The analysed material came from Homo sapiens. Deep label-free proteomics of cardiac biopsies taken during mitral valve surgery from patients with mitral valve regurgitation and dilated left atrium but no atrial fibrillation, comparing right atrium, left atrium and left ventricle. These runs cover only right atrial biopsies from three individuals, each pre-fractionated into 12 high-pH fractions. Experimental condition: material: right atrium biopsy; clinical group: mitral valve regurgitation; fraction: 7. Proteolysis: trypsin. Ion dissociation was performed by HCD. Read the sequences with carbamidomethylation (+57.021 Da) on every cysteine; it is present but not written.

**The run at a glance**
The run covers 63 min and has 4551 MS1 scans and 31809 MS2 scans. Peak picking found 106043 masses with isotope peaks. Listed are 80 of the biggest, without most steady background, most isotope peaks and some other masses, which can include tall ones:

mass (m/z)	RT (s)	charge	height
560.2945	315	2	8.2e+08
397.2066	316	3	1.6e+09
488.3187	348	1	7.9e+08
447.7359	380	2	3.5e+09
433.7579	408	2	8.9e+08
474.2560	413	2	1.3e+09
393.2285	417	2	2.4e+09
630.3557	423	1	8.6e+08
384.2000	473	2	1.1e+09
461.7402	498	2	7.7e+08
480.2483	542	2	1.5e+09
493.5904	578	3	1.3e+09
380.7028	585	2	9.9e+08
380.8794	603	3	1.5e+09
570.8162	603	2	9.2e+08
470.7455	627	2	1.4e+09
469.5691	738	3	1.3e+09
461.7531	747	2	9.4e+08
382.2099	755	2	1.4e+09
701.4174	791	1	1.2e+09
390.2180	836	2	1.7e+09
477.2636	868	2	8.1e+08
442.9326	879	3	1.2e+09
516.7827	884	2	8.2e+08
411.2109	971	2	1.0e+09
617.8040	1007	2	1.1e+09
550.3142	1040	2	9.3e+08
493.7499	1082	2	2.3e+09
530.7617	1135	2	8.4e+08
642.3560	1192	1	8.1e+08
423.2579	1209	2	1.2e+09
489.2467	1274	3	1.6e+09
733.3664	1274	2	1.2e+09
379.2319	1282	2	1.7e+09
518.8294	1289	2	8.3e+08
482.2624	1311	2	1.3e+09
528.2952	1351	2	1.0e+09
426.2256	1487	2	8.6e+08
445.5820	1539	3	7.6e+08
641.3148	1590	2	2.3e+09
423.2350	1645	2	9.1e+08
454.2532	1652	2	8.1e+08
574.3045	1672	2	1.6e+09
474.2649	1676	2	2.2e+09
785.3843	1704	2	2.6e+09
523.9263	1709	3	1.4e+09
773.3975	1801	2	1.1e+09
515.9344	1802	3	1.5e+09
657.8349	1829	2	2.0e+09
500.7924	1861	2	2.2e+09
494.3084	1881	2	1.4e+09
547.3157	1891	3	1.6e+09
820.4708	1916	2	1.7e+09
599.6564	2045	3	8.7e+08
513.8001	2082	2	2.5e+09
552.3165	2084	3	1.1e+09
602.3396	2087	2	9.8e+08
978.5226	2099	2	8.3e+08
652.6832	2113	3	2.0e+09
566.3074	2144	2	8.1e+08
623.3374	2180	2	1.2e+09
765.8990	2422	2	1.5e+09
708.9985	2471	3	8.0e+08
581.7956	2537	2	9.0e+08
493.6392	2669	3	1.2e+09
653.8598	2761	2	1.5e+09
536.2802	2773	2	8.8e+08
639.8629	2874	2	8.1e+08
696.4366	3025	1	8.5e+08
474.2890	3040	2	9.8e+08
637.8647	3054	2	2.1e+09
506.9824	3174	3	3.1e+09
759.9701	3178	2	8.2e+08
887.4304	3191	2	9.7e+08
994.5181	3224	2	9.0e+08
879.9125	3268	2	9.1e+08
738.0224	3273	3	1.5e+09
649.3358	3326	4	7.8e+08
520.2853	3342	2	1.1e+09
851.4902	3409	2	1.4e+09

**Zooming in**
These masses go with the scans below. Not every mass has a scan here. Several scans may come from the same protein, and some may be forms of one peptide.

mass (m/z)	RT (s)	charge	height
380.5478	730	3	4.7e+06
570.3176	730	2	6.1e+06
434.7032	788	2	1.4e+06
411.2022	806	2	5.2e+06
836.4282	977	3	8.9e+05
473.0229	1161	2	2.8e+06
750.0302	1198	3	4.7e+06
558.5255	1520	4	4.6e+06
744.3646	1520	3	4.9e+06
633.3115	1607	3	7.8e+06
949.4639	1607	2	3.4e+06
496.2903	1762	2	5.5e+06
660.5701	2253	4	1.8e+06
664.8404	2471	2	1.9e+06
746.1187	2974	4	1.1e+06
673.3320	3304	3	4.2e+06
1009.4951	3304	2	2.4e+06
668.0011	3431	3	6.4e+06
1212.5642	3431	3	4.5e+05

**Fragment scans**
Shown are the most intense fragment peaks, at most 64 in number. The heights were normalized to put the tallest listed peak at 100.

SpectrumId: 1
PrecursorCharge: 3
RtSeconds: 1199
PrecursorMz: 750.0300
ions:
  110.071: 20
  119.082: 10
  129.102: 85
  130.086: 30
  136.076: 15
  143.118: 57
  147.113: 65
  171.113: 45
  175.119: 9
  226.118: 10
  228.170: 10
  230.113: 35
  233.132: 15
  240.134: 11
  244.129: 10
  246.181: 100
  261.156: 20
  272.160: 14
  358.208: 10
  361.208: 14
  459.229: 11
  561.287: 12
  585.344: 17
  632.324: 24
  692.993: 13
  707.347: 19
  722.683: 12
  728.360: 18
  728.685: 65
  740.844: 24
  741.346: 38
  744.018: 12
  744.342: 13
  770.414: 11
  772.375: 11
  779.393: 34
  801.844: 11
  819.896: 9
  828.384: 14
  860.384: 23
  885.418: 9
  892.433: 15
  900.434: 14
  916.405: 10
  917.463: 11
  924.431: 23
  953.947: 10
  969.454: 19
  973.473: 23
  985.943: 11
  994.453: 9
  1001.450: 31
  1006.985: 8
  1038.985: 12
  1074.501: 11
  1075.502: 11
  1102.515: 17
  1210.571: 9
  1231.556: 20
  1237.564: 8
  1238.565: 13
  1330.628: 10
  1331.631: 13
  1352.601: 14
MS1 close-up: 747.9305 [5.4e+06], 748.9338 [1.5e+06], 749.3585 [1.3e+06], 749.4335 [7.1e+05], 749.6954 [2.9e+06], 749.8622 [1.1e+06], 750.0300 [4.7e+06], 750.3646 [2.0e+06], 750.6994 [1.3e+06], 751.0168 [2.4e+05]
Annotation:
- 147.113: y1 +K
- 246.181: y2 +V
- 361.208: y3 +D
- 561.287: y5 +AE
- 632.324: y6 +A
- 779.393: y7 +F
- 973.473: y9 +GH
- 1102.515: y10 +E
- 1231.556: y11 +E
- 1330.628: y12 +V
- 860.384: y16(2+)
- 924.431: y17(2+) +K
- 1038.985: y19(2+) +TQ
- 692.993: y19(3+)
- 171.113: b2 +AV
- 272.160: b3 +T
- 770.414: b8
- 459.229: b9(2+) +M[Oxidation]
- 1331.631: b13
- 1001.450: b19(2+)
- 129.102: y1-H2O
- 130.086: y1-NH3
- 228.170: y2-H2O
- 828.384: y16-CH4SO(2+)
- 892.433: y17-CH4SO(2+)
- 1006.985: y19-CH4SO(2+)
- 143.118: a2
- 728.360: p-CH4SO(3+)
- 744.018: p-NH3(3+)
- 230.113: int TQ
- 358.208: int TQK
- 110.071: imm. H
Potential peptides:
1. AVTQKGNAM[Oxidation]VEEGHFAAEDVK as its M+1 isotope (99%)
From: Spectrin alpha chain, non-erythrocytic 1 (SPTAN1, Q13813)

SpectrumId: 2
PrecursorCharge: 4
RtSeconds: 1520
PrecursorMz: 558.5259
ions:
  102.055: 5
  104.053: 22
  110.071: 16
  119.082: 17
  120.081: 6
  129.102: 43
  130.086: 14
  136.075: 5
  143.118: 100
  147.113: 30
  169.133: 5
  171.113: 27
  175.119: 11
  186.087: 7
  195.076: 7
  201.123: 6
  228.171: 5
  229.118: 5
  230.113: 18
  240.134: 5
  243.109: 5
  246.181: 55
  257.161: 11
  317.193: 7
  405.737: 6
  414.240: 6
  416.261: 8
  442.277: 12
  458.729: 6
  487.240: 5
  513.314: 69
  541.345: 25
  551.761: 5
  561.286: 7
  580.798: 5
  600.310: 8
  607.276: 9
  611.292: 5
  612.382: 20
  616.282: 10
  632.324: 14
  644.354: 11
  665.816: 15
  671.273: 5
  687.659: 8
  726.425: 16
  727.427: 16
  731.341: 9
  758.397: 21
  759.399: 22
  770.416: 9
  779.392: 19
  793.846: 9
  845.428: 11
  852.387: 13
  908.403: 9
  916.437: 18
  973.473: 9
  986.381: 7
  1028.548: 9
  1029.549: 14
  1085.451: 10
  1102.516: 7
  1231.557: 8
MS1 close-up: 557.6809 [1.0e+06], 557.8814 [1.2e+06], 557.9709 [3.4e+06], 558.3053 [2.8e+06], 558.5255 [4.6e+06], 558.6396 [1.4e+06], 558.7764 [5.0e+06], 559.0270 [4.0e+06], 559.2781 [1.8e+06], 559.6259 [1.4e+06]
Annotation:
- 147.113: y1 +K
- 246.181: y2 +V
- 561.286: y5 +AED
- 632.324: y6 +A
- 779.392: y7 +F
- 458.729: y8(2+) +H
- 973.473: y9 +G
- 487.240: y9(2+)
- 1102.516: y10 +E
- 551.761: y10(2+)
- 1231.557: y11 +E
- 616.282: y11(2+)
- 665.816: y12(2+) +V
- 731.341: y13(2+) +M
- 852.387: y16(2+) +GNA
- 611.292: y17(3+) +K
- 687.659: y19(3+) +TQ
- 171.113: b2 +AV
- 770.416: b8
- 129.102: y1-H2O
- 130.086: y1-NH3
- 228.171: y2-H2O
- 607.276: y11-H2O(2+)
- 143.118: a2
- 186.087: int NA
- 201.123: int VT
- 229.118: int VE
- 230.113: int TQ
- 243.109: int GNA
- 257.161: int QK
- 102.055: imm. E
- 104.053: imm. M
- 110.071: imm. H
- 120.081: imm. F
Potential peptides:
1. AVTQKGNAMVEEGHFAAEDVK (99%)
From: Spectrin alpha chain, non-erythrocytic 1 (SPTAN1, Q13813)

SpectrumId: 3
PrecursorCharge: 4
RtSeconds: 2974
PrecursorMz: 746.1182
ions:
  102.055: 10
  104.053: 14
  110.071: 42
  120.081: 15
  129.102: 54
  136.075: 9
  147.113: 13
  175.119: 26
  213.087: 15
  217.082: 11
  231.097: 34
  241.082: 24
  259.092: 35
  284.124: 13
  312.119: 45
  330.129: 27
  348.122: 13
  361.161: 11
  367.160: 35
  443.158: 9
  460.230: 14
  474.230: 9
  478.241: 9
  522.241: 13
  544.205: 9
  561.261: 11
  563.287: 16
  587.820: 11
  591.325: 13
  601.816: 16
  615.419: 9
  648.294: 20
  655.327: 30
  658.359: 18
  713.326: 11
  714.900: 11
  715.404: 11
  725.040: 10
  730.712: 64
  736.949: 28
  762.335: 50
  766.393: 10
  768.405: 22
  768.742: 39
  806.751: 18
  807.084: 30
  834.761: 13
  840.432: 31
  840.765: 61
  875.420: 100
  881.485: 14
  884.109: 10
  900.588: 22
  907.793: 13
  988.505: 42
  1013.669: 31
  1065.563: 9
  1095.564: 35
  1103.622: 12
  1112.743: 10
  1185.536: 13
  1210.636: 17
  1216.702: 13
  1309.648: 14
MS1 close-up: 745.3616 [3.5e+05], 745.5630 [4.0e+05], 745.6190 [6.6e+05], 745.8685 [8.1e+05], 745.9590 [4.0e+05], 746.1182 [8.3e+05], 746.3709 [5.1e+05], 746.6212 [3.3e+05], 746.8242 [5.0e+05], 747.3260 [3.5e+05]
Annotation:
- 175.119: y1 +R
- 474.230: y4 +PSD
- 561.261: y5 +S
- 648.294: y6 +S
- 762.335: y7 +N
- 875.420: y8 +L
- 988.505: y9 +I
- 563.287: y10(2+) +H
- 1309.648: y12 +PS
- 655.327: y12(2+)
- 1095.564: y21(2+)
- 730.712: y21(3+)
- 768.405: y22(3+) +L
- 806.751: y23(3+) +D
- 840.432: y24(3+) +T
- 884.109: y25(3+) +M
- 907.793: y26(3+) +A
- 259.092: b2 +EE
- 330.129: b3 +A
- 241.082: b2-H2O
- 312.119: b3-H2O
- 443.158: b4-H2O
- 544.205: b5-H2O
- 102.055: a1
- 231.097: a2
- 217.082: int TD
- 348.122: int MTD
- 104.053: imm. M
- 110.071: imm. H
- 768.742: y22(3+) 13C
- 807.084: y23(3+) 13C
- 840.765: y24(3+) 13C
Potential peptides:
1. EEAMTDLPAGDRLTGIPSHILNSSPSDR as its M+2 isotope (99%)
From: Death domain-containing protein CRADD (CRADD, P78560)

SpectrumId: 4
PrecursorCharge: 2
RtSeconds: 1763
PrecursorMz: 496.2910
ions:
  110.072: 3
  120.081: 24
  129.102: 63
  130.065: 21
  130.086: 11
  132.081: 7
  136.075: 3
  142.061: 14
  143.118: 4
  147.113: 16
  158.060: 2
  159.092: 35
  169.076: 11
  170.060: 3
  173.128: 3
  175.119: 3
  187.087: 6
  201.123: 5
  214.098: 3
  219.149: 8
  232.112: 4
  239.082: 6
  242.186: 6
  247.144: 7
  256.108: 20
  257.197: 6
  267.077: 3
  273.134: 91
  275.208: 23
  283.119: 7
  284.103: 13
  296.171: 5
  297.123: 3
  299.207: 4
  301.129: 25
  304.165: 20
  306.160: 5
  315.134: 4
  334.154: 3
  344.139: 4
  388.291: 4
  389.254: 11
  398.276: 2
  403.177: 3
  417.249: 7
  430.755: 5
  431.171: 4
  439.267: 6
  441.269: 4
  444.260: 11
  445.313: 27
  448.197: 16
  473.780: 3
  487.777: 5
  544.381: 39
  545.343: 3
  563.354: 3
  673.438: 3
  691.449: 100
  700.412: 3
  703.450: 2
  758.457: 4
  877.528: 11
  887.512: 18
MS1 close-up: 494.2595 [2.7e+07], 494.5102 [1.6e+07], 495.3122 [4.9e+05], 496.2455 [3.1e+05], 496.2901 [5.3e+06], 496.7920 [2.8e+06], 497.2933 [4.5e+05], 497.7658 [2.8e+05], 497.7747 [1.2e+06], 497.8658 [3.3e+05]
Annotation:
- 147.113: y1 +K
- 275.208: y2 +K
- 388.291: y3 +L
- 445.313: y4 +G
- 544.381: y5 +V
- 691.449: y6 +F
- 877.528: y7 +W
- 439.267: y7(2+)
- 301.129: b2 +NW
- 448.197: b3 +F
- 129.102: y1-H2O
- 130.086: y1-NH3
- 257.197: y2-H2O
- 430.755: y7-NH3(2+)
- 283.119: b2-H2O
- 284.103: b2-NH3
- 431.171: b3-NH3
- 273.134: a2
- 487.777: p-NH3(2+)
- 219.149: int FV-CO
- 242.186: int LK
- 247.144: int FV
- 299.207: int GLK
- 304.165: int FVG
- 306.160: int WF-CO
- 334.154: int WF
- 398.276: int VGLK
- 417.249: int FVGL
- 120.081: imm. F
- 159.092: imm. W
Potential peptides:
1. NWFVGLKK (99%)
From: Fibroblast growth factor 1 (FGF1, P05230)

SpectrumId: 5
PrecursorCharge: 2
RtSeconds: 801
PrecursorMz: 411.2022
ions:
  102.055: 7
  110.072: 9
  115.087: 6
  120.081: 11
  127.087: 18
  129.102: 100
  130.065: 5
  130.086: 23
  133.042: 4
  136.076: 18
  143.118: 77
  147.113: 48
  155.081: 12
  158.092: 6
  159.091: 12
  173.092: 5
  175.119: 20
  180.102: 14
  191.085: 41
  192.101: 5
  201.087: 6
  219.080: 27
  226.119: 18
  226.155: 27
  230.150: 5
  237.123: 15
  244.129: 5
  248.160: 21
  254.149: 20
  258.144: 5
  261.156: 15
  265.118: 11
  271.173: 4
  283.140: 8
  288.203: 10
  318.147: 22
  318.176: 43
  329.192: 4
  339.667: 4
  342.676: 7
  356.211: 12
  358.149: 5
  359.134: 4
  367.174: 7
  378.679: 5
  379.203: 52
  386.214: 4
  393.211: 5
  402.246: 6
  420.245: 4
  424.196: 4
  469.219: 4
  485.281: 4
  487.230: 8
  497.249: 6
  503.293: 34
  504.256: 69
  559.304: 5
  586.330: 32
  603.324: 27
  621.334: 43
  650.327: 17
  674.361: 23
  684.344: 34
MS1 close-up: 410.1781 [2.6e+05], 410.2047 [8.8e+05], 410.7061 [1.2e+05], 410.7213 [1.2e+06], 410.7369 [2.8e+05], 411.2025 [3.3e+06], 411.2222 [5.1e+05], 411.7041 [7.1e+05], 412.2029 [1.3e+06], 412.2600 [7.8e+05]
Annotation:
- 147.113: y1 +K
- 261.156: y2 +N
- 318.176: y3 +G
- 504.256: y4 +W
- 603.324: y5 +V
- 674.361: y6 +A
- 219.080: b2 +M[Oxidation]A
- 318.147: b3 +V
- 129.102: y1-H2O
- 130.086: y1-NH3
- 244.129: y2-NH3
- 487.230: y4-NH3
- 155.081: b2-CH4SO
- 254.149: b3-CH4SO
- 497.249: b5-CH4SO
- 191.085: a2
- 379.203: p-CH4SO(2+)
- 358.149: int WGN
- 159.091: imm. W
Potential peptides:
1. M[Oxidation]AVWGNK (99%)
From: Glutathione S-transferase Mu 2 (GSTM2, P28161) (or a close relative)

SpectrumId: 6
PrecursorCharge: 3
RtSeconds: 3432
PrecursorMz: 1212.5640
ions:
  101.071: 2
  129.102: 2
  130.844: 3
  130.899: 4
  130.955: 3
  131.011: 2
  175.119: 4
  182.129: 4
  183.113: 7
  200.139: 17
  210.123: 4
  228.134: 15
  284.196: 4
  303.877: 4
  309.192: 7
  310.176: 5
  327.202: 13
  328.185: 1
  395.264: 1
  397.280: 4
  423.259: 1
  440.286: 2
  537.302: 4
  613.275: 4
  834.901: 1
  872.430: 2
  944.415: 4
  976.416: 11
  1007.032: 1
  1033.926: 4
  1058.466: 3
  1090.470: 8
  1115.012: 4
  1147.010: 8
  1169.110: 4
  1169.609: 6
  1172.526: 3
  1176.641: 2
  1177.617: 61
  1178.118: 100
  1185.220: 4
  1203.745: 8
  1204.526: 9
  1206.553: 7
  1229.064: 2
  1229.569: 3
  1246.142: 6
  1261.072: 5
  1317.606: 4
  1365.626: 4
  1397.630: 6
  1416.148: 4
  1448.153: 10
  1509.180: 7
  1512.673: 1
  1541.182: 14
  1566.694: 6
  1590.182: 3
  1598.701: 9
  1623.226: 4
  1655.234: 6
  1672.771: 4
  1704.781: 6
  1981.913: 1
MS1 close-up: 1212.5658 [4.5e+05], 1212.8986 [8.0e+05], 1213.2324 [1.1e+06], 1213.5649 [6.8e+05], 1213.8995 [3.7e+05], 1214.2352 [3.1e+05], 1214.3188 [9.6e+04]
Annotation:
- 175.119: y1 +R
- 613.275: y4 +QYM[Oxidation]
- 976.416: y16(2+)
- 1033.926: y17(2+) +D
- 1090.470: y18(2+) +L
- 1147.010: y19(2+) +I
- 1204.526: y20(2+) +D
- 1261.072: y21(2+) +L
- 1317.606: y22(2+) +L
- 1397.630: y23(2+) +C
- 1448.153: y24(2+) +T
- 1512.673: y25(2+) +E
- 1541.182: y26(2+) +G
- 1598.701: y27(2+) +D
- 1655.234: y28(2+) +I
- 1704.781: y29(2+) +V
- 228.134: b2 +QV
- 327.202: b3 +V
- 440.286: b4 +I
- 944.415: y16-CH4SO(2+)
- 1058.466: y18-CH4SO(2+)
- 1115.012: y19-CH4SO(2+)
- 1172.526: y20-CH4SO(2+)
- 1229.064: y21-CH4SO(2+)
- 1365.626: y23-CH4SO(2+)
- 1416.148: y24-CH4SO(2+)
- 1509.180: y26-CH4SO(2+)
- 1566.694: y27-CH4SO(2+)
- 1590.182: y27-NH3(2+)
- 1672.771: y29-CH4SO(2+)
- 210.123: b2-H2O
- 309.192: b3-H2O
- 310.176: b3-NH3
- 423.259: b4-NH3
- 537.302: b5-H2O
- 101.071: a1
- 200.139: a2
- 1206.553: p-H2O(3+)
- 328.185: int VID
- 1229.569: y21-CH4SO(2+) 13C
Potential peptides:
1. QVVIDGETCLLDILDTAGQEEYSAMRDQYM[Oxidation]R (90%)
2. QVVIDGETCLLDILDTAGQEEYSAM[Oxidation]RDQYMR (5%)
From: GTPase HRas (HRAS, P01112) (or a close relative)

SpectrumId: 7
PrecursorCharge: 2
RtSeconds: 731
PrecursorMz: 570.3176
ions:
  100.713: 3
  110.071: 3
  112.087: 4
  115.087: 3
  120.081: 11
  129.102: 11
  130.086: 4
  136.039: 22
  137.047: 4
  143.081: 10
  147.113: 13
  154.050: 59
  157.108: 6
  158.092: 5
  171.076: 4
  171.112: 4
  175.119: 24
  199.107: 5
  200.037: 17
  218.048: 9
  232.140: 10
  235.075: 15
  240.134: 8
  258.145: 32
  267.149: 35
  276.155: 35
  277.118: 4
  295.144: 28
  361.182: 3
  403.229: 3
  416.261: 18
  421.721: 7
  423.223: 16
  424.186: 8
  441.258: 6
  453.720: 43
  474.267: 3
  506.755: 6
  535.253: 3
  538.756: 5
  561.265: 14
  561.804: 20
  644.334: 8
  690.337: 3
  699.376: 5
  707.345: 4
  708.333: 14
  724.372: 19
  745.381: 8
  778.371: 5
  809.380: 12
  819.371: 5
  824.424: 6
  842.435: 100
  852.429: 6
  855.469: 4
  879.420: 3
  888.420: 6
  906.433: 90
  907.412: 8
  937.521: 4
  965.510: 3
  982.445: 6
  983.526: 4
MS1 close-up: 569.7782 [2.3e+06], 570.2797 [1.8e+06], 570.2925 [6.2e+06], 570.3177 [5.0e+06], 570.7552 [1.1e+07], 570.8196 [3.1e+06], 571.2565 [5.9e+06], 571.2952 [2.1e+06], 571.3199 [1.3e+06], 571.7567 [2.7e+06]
Annotation:
- 175.119: y1 +R
- 416.261: y3 +QL
- 699.376: y6 +PAD
- 855.469: y8 +GV
- 983.526: y9 +Q
- 441.258: b4
- 724.372: b7 +PAD
- 852.429: b8 +Q
- 965.510: b9 +L
- 157.108: y1-H2O
- 158.092: y1-NH3
- 707.345: b7-NH3
- 937.521: a9
- 561.804: p-NH3(2+)
- 112.087: imm. R-NH3
Potential peptides:
1. RQGVPADQLR (90%)
From: E3 ubiquitin-protein ligase parkin (PRKN, O60260)
Likely also present: SM[Oxidation]PTSM[Oxidation]ALDR (2+), giving b2 235.075, y3 403.229, y4 474.267, y6 708.333, y7 809.380, y8 906.433

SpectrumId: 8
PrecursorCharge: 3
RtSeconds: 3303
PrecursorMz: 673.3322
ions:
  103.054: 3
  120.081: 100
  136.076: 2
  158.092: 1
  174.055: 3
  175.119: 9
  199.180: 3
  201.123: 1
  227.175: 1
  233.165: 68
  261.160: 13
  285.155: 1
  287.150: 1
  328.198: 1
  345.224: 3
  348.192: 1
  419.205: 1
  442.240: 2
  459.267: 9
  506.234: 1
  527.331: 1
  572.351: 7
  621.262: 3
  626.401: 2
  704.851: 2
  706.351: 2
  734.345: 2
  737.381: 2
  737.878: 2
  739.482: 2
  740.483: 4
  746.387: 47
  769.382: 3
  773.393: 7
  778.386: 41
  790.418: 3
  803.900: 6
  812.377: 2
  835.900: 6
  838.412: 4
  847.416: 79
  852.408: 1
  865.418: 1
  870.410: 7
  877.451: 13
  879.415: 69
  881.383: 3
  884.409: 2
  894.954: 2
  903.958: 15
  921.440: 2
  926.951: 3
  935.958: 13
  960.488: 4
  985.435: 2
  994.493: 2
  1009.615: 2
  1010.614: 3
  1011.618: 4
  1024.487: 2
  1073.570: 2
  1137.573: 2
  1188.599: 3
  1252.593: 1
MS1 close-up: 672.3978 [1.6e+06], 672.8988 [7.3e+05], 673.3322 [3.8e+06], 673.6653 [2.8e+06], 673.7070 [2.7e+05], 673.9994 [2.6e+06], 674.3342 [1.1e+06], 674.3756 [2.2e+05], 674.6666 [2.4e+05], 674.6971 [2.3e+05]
Annotation:
- 175.119: y1 +R
- 345.224: y3 +GI
- 459.267: y4 +N
- 572.351: y5 +I
- 790.418: y6 +W[Dioxidation]
- 877.451: y7 +S
- 1024.487: y8 +M[Oxidation]
- 1137.573: y9 +L
- 1252.593: y10 +D
- 704.851: y11(2+) +R
- 778.386: y12(2+) +F
- 835.900: y13(2+) +D
- 879.415: y14(2+) +S
- 935.958: y15(2+) +L
- 261.160: b2 +FL
- 348.192: b3 +S
- 994.493: b8
- 158.092: y1-NH3
- 328.198: y3-NH3
- 442.240: y4-NH3
- 773.393: y6-NH3
- 960.488: y8-CH4SO
- 1073.570: y9-CH4SO
- 1188.599: y10-CH4SO
- 746.387: y12-CH4SO(2+)
- 769.382: y12-H2O(2+)
- 803.900: y13-CH4SO(2+)
- 847.416: y14-CH4SO(2+)
- 870.410: y14-H2O(2+)
- 903.958: y15-CH4SO(2+)
- 926.951: y15-H2O(2+)
- 233.165: a2
- 201.123: int LS
- 285.155: int ING
- 419.205: int DFR
- 506.234: int SDFR
- 120.081: imm. F
Potential peptides:
1. FLSDFRDLM[Oxidation]SW[Dioxidation]INGIR (90%)
From: Spectrin alpha chain, non-erythrocytic 1 (SPTAN1, Q13813)

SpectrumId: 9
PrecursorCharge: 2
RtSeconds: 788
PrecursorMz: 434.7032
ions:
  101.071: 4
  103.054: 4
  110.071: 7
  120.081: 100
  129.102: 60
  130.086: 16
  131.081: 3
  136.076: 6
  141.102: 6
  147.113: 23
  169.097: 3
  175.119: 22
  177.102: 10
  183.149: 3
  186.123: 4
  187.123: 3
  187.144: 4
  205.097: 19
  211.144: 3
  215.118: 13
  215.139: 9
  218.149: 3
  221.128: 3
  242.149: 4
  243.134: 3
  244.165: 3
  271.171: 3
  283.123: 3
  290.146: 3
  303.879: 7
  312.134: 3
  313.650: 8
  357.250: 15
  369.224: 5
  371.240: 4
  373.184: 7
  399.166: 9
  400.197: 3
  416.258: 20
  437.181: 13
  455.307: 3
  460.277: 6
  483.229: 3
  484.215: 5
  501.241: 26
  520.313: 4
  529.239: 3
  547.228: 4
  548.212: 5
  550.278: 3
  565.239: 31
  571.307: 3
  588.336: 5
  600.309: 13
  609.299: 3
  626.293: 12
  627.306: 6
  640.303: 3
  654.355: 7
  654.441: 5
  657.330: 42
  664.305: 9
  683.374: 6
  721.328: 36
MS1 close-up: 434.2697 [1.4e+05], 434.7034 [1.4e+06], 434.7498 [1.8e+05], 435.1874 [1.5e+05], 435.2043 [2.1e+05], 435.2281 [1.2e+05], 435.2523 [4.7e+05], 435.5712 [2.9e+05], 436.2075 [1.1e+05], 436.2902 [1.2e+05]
Annotation:
- 175.119: y1 +R
- 290.146: y2 +D
- 437.181: y3 +M[Oxidation]
- 565.239: y4 +Q
- 283.123: y4(2+)
- 664.305: y5 +V
- 721.328: y6 +G
- 205.097: b2 +FG
- 373.184: y3-CH4SO
- 501.241: y4-CH4SO
- 547.228: y4-H2O
- 548.212: y4-NH3
- 600.309: y5-CH4SO
- 657.330: y6-CH4SO
- 177.102: a2
- 101.071: imm. Q
- 120.081: imm. F
Potential peptides:
1. FGVQM[Oxidation]DR (99%)
From: Src substrate cortactin (CTTN, Q14247)
Likely also present: GKYYPLK (2+), giving y1 147.113, b2 186.123, y3 357.250, y4 520.313, b5 609.299, y5 683.374

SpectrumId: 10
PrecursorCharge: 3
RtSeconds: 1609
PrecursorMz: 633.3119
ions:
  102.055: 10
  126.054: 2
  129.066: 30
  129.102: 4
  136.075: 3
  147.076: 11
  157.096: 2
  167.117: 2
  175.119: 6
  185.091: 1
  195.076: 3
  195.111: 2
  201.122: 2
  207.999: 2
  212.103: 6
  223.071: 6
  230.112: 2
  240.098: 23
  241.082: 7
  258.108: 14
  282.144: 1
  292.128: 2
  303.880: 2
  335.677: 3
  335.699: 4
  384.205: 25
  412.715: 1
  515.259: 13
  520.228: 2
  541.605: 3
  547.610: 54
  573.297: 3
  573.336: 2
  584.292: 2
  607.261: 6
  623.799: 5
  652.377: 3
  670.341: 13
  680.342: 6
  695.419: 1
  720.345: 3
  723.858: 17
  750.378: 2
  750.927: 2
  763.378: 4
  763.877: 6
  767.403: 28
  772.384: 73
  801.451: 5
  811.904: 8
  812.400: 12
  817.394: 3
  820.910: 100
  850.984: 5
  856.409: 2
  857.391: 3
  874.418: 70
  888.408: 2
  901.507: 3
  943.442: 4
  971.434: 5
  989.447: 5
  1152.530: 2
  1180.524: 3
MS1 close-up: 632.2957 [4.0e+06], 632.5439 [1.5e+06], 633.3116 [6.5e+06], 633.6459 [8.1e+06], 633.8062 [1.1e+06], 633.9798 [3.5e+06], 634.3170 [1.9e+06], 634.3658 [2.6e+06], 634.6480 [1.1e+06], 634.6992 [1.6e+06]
Annotation:
- 175.119: y1 +R
- 520.228: y4 +CGQ
- 607.261: y5 +S
- 720.345: y6 +L
- 817.394: y7 +P
- 874.418: y8 +G
- 989.447: y9 +N[Deamidated]
- 623.799: y11(2+) +TR
- 680.342: y12(2+) +L
- 723.858: y13(2+) +S
- 772.384: y14(2+) +P
- 515.259: y14(3+)
- 820.910: y15(2+) +P
- 547.610: y15(3+)
- 258.108: b2 +EQ
- 856.409: y8-H2O
- 857.391: y8-NH3
- 971.434: y9-H2O
- 763.378: y14-H2O(2+)
- 763.877: y14-NH3(2+)
- 811.904: y15-H2O(2+)
- 812.400: y15-NH3(2+)
- 240.098: b2-H2O
- 241.082: b2-NH3
- 102.055: a1
- 230.112: a2
- 157.096: int PS-CO
- 167.117: int PP-CO
- 185.091: int PS
- 195.111: int PP
- 201.122: int SL
- 282.144: int PPS
- 652.377: int PPSLTR
Potential peptides:
1. EQPPSLTRN[Deamidated]GPLSCGQR (99%)
From: Coagulation factor XII (F12, P00748)

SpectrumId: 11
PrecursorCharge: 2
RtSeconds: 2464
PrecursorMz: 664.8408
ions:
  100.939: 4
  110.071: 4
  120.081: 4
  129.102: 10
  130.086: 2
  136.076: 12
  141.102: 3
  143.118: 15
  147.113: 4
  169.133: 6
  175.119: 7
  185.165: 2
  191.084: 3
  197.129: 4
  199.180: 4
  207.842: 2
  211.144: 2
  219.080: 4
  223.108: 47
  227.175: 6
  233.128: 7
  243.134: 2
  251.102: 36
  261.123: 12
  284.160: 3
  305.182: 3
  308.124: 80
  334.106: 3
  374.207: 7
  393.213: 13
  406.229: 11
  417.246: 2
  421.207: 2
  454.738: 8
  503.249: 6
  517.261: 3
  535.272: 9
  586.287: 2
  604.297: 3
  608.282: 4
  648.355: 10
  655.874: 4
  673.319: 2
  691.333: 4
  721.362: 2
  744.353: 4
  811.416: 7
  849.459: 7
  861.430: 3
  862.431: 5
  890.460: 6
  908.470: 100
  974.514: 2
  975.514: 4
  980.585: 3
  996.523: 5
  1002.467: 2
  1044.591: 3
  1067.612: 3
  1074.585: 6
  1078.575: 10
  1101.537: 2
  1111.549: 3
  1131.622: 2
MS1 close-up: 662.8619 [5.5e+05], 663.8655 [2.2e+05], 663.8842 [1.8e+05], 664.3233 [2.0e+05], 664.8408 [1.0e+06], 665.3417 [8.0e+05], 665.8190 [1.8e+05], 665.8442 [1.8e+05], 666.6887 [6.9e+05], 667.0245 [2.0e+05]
Annotation:
- 147.113: y1 +K
- 305.182: y3 +SA
- 406.229: y4 +T
- 535.272: y5 +E
- 648.355: y6 +I
- 811.416: y7 +Y
- 908.470: y8 +P
- 454.738: y8(2+)
- 1078.575: y10 +GI
- 251.102: b2 +SY
- 308.124: b3 +G
- 421.207: b4 +I
- 129.102: y1-H2O
- 130.086: y1-NH3
- 517.261: y5-H2O
- 890.460: y8-H2O
- 223.108: a2
- 393.213: a4
- 211.144: int IP
- 233.128: int PY-CO
- 243.134: int IE
- 261.123: int PY
- 374.207: int IPY
- 503.249: int PYIE
- 604.297: int PYIET
- 691.333: int PYIETS
- 136.076: imm. Y
Potential peptides:
1. SYGIPYIETSAK (99%)
From: GTPase HRas (HRAS, P01112)

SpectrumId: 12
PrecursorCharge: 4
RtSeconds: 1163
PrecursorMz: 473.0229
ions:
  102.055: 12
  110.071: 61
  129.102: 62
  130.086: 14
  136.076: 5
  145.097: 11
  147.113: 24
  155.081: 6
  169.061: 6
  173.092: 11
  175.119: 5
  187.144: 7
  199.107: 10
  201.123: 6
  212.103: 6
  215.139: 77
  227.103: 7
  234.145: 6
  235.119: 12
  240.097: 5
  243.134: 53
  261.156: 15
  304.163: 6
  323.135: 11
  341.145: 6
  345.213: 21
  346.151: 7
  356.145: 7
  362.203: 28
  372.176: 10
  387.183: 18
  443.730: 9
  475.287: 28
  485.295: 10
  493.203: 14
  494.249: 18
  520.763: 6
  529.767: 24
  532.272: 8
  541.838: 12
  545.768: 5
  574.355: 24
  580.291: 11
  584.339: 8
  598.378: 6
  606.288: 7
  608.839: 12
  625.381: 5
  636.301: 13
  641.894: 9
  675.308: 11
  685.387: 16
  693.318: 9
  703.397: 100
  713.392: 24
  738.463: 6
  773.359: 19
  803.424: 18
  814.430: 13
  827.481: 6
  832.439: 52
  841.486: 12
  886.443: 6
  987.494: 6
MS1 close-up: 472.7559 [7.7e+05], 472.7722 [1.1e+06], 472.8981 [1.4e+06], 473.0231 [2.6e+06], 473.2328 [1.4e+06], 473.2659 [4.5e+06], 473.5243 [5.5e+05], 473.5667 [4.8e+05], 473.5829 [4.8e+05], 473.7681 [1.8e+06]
Annotation:
- 147.113: y1 +K
- 345.213: y3 +PT
- 713.392: y6 +PRD
- 841.486: y7 +K
- 485.295: y8(2+) +K
- 541.838: y9(2+) +L
- 598.378: y10(2+) +L
- 641.894: y11(2+) +S
- 827.481: y14(2+) +EEL
- 584.339: y15(3+) +P
- 235.119: b2 +HP
- 493.203: b4 +EE
- 606.288: b5 +L
- 693.318: b6 +S
- 129.102: y1-H2O
- 130.086: y1-NH3
- 346.151: b3-H2O
- 675.308: b6-H2O
- 356.145: int PEE
- 372.176: int EEL
- 102.055: imm. E
- 110.071: imm. H
Potential peptides:
1. HPEELSLLKKPRDPTK as its M+1 isotope (99%)
From: Fermitin family homolog 2 (FERMT2, Q96AC1)

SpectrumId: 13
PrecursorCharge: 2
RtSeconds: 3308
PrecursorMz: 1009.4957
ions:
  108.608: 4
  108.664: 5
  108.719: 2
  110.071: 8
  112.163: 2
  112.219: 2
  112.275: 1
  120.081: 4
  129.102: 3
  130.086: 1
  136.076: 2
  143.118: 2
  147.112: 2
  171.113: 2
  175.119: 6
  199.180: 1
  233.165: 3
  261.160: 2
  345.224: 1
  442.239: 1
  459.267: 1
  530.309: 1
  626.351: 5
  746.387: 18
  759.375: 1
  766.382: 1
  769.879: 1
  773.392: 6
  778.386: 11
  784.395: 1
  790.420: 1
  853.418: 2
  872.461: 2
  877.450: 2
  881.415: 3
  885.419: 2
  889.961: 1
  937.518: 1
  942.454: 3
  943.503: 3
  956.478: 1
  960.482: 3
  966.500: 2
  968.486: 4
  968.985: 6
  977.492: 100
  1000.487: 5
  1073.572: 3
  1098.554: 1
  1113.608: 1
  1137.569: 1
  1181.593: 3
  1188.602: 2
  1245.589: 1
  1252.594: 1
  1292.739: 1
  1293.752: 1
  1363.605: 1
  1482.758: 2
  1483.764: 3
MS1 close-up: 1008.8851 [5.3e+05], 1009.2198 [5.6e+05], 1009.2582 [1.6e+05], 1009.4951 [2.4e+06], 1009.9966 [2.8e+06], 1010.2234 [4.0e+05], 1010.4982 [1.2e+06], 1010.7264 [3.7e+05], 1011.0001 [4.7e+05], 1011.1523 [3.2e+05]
Same neutral mass as scan 8, at another charge and at about the same time. The peaks in common include scan 8's y1, y3, y4, y6, y7, y9, y10 and y12(2+).
Annotation:
- 175.119: y1 +R
- 345.224: y3 +GI
- 459.267: y4 +N
- 790.420: y6 +W[Dioxidation]I
- 877.450: y7 +S
- 1137.569: y9 +LM[Oxidation]
- 1252.594: y10 +D
- 778.386: y12(2+) +FR
- 261.160: b2 +FL
- 766.382: b6
- 881.415: b7 +D
- 442.239: y4-NH3
- 773.392: y6-NH3
- 960.482: y8-CH4SO
- 1073.572: y9-CH4SO
- 1188.602: y10-CH4SO
- 746.387: y12-CH4SO(2+)
- 769.879: y12-NH3(2+)
- 233.165: a2
- 853.418: a7
- 977.492: p-CH4SO(2+)
- 1000.487: p-H2O(2+)
- 143.118: int GI-CO
- 171.113: int GI
- 120.081: imm. F
Potential peptides:
1. FLSDFRDLM[Oxidation]SW[Dioxidation]INGIR (90%)
From: Spectrin alpha chain, non-erythrocytic 1 (SPTAN1, Q13813)

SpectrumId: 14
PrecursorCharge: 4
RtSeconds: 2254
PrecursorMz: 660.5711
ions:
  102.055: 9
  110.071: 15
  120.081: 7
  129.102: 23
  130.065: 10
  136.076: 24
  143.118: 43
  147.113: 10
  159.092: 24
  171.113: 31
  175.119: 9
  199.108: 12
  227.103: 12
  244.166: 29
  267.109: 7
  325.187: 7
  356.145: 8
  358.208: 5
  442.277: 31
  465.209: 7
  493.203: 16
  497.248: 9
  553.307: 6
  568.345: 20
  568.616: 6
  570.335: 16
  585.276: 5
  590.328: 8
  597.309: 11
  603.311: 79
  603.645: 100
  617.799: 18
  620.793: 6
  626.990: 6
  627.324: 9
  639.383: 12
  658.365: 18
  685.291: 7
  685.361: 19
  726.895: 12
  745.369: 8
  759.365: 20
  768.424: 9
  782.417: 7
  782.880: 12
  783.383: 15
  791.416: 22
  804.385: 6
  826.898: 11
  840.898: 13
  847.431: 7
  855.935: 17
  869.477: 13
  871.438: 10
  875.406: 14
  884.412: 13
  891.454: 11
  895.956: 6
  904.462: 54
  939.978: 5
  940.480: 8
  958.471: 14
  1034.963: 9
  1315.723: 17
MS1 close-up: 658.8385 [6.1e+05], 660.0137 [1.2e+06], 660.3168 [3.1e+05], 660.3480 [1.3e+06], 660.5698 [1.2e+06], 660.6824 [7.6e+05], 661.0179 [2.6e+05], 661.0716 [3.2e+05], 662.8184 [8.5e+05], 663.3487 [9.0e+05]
Annotation:
- 175.119: y1 +R
- 442.277: y4 +PGL
- 570.335: y5 +Q
- 685.361: y6 +D
- 871.438: y7 +W
- 958.471: y8 +S
- 617.799: b10(2+)
- 759.365: b12(2+) +PW
- 840.898: b13(2+) +Y
- 884.412: b14(2+) +S
- 1034.963: b16(2+) +WD
- 553.307: y5-NH3
- 875.406: b14-H2O(2+)
- 102.055: imm. E
- 110.071: imm. H
- 136.076: imm. Y
- 159.092: imm. W
Potential peptides:
1. LPDRSQHERDPWYSWDQPGLR as its M+1 isotope (90%)
From: NADH dehydrogenase [ubiquinone] 1 beta subcomplex subunit 8, mitochondrial (NDUFB8, O95169)

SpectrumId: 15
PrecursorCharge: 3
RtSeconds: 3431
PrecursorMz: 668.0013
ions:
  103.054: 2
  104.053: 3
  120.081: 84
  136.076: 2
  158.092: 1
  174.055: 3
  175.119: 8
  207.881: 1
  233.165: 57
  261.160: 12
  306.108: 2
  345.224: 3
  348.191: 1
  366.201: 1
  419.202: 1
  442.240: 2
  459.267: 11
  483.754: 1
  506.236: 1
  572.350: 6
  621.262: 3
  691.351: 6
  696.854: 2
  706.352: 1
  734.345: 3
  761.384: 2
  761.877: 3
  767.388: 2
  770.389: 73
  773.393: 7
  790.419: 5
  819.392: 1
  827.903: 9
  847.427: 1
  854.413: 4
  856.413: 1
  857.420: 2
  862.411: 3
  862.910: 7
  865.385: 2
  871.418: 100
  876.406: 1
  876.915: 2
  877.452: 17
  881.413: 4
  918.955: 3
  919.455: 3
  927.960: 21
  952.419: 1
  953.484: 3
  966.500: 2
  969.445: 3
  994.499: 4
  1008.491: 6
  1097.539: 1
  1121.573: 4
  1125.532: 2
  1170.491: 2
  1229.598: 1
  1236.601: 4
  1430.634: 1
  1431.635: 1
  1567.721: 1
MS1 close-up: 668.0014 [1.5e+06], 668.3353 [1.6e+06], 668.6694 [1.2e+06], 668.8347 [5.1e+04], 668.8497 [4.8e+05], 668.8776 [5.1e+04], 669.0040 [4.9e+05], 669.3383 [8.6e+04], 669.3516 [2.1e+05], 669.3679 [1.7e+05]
Compared with scan 8, this peptide measures about 15.99 Da lighter. The peaks in common include scan 8's b3, b8, y1, y3, y4, y5, y6 and y7. Shifted by that mass, divided by the ion's charge: that scan's y8 to 1008.491, y9 to 1121.573, y10 to 1236.601, y11(2+) to 696.854, y12(2+) to 770.389.
Annotation:
- 175.119: y1 +R
- 345.224: y3 +GI
- 459.267: y4 +N
- 572.350: y5 +I
- 790.419: y6 +W[Dioxidation]
- 877.452: y7 +S
- 1008.491: y8 +M
- 1121.573: y9 +L
- 1236.601: y10 +D
- 696.854: y11(2+) +R
- 770.389: y12(2+) +F
- 827.903: y13(2+) +D
- 871.418: y14(2+) +S
- 927.960: y15(2+) +L
- 261.160: b2 +FL
- 348.191: b3 +S
- 881.413: b7
- 994.499: b8 +L
- 1125.532: b9 +M
- 1430.634: b11 +SW[Dioxidation]
- 158.092: y1-NH3
- 442.240: y4-NH3
- 773.393: y6-NH3
- 761.384: y12-H2O(2+)
- 761.877: y12-NH3(2+)
- 819.392: y13-NH3(2+)
- 862.411: y14-H2O(2+)
- 862.910: y14-NH3(2+)
- 918.955: y15-H2O(2+)
- 919.455: y15-NH3(2+)
- 233.165: a2
- 966.500: a8
- 1097.539: a9
- 306.108: int SW[Dioxidation]
- 419.202: int DFR
- 506.236: int SDFR
- 104.053: imm. M
- 120.081: imm. F
- 1431.635: b11 13C
Potential peptides:
1. FLSDFRDLMSW[Dioxidation]INGIR (90%)
From: Spectrin alpha chain, non-erythrocytic 1 (SPTAN1, Q13813)

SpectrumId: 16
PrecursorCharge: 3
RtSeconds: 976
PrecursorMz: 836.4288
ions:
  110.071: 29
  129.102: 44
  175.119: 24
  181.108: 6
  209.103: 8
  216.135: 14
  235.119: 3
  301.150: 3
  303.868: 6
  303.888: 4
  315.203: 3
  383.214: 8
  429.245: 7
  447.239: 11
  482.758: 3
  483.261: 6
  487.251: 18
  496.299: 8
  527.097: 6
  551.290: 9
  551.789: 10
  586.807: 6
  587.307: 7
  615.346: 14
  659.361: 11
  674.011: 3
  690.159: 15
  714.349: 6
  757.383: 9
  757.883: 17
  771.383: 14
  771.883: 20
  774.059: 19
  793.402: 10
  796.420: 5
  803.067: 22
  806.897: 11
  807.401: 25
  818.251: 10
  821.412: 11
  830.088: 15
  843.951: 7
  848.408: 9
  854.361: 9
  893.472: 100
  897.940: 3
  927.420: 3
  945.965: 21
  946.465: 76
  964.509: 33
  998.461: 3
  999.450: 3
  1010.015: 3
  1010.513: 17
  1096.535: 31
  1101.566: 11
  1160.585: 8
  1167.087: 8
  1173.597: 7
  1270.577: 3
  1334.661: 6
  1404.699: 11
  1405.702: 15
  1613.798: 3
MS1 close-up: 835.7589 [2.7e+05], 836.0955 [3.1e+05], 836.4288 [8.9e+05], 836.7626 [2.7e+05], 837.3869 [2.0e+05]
Annotation:
- 175.119: y1 +R
- 383.214: y3 +AH
- 496.299: y4 +I
- 659.361: y5 +Y
- 796.420: y6 +H
- 893.472: y7 +P
- 447.239: y7(2+)
- 964.509: y8 +A
- 482.758: y8(2+)
- 1101.566: y9 +H
- 551.290: y9(2+)
- 586.807: y10(2+) +A
- 945.965: y16(2+)
- 1010.015: y17(2+) +K
- 315.203: b3 +VSK
- 487.251: b5 +GD
- 615.346: b6 +K
- 1404.699: b13
- 771.383: b14(2+) +H
- 806.897: b15(2+) +A
- 830.088: p-NH3(3+)
- 181.108: int AH-CO
- 209.103: int AH
- 216.135: int SK
- 235.119: int PH
- 301.150: int KGD
- 429.245: int KGDK
- 110.071: imm. H
- 483.261: y8(2+) 13C
- 551.789: y9(2+) 13C
- 587.307: y10(2+) 13C
- 771.883: b14(2+) 13C
- 807.401: b15(2+) 13C
- 946.465: y16(2+) 13C
- 1010.513: y17(2+) 13C
- 1405.702: b13 13C
Potential peptides:
1. VSKGDKPVTYEEAHAPHYIAHR as its M+2 isotope (99%)
From: Small ribosomal subunit protein uS3m (MRPS24, Q96EL2)

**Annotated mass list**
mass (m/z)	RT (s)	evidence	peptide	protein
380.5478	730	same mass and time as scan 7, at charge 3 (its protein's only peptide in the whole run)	RQGVPADQLR	PRKN (rests on one peptide)
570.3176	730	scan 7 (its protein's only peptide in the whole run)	RQGVPADQLR	PRKN (rests on one peptide)
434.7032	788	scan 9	FGVQM[Oxidation]DR	CTTN
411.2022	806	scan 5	M[Oxidation]AVWGNK	GSTM2 (or a close relative)
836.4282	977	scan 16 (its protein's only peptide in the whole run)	VSKGDKPVTYEEAHAPHYIAHR as its M+2 isotope	MRPS24 (rests on one peptide)
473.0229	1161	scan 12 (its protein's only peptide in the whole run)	HPEELSLLKKPRDPTK as its M+1 isotope	FERMT2 (rests on one peptide)
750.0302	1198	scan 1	AVTQKGNAM[Oxidation]VEEGHFAAEDVK as its M+1 isotope	SPTAN1
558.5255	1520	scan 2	AVTQKGNAMVEEGHFAAEDVK	SPTAN1
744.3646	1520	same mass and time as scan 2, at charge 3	AVTQKGNAMVEEGHFAAEDVK	SPTAN1
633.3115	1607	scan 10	EQPPSLTRN[Deamidated]GPLSCGQR	F12
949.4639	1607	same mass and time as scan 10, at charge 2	EQPPSLTRN[Deamidated]GPLSCGQR	F12
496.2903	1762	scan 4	NWFVGLKK	FGF1
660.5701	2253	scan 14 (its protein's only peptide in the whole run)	LPDRSQHERDPWYSWDQPGLR as its M+1 isotope	NDUFB8 (rests on one peptide)
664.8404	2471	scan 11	SYGIPYIETSAK	HRAS
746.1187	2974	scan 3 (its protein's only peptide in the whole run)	EEAMTDLPAGDRLTGIPSHILNSSPSDR as its M+2 isotope	CRADD (rests on one peptide)
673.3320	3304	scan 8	FLSDFRDLM[Oxidation]SW[Dioxidation]INGIR	SPTAN1
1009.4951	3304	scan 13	FLSDFRDLM[Oxidation]SW[Dioxidation]INGIR	SPTAN1
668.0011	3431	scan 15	FLSDFRDLMSW[Dioxidation]INGIR	SPTAN1
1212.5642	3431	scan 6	QVVIDGETCLLDILDTAGQEEYSAMRDQYM[Oxidation]R (site uncertain)	HRAS (or a close relative)

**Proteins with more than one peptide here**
- Scans 1, 2, 8, 13 and 15: 2 peptides of Spectrin alpha chain, non-erythrocytic 1 (SPTAN1, Q13813). These scans cover residues 842-862 and 1344-1359 of its 2472 residues.
- Scans 6 and 11: 2 peptides of GTPase HRas (HRAS, P01112). These scans cover residues 43-73 and 136-147 of its 189 residues. 1 of the peptides could also come from a close relative.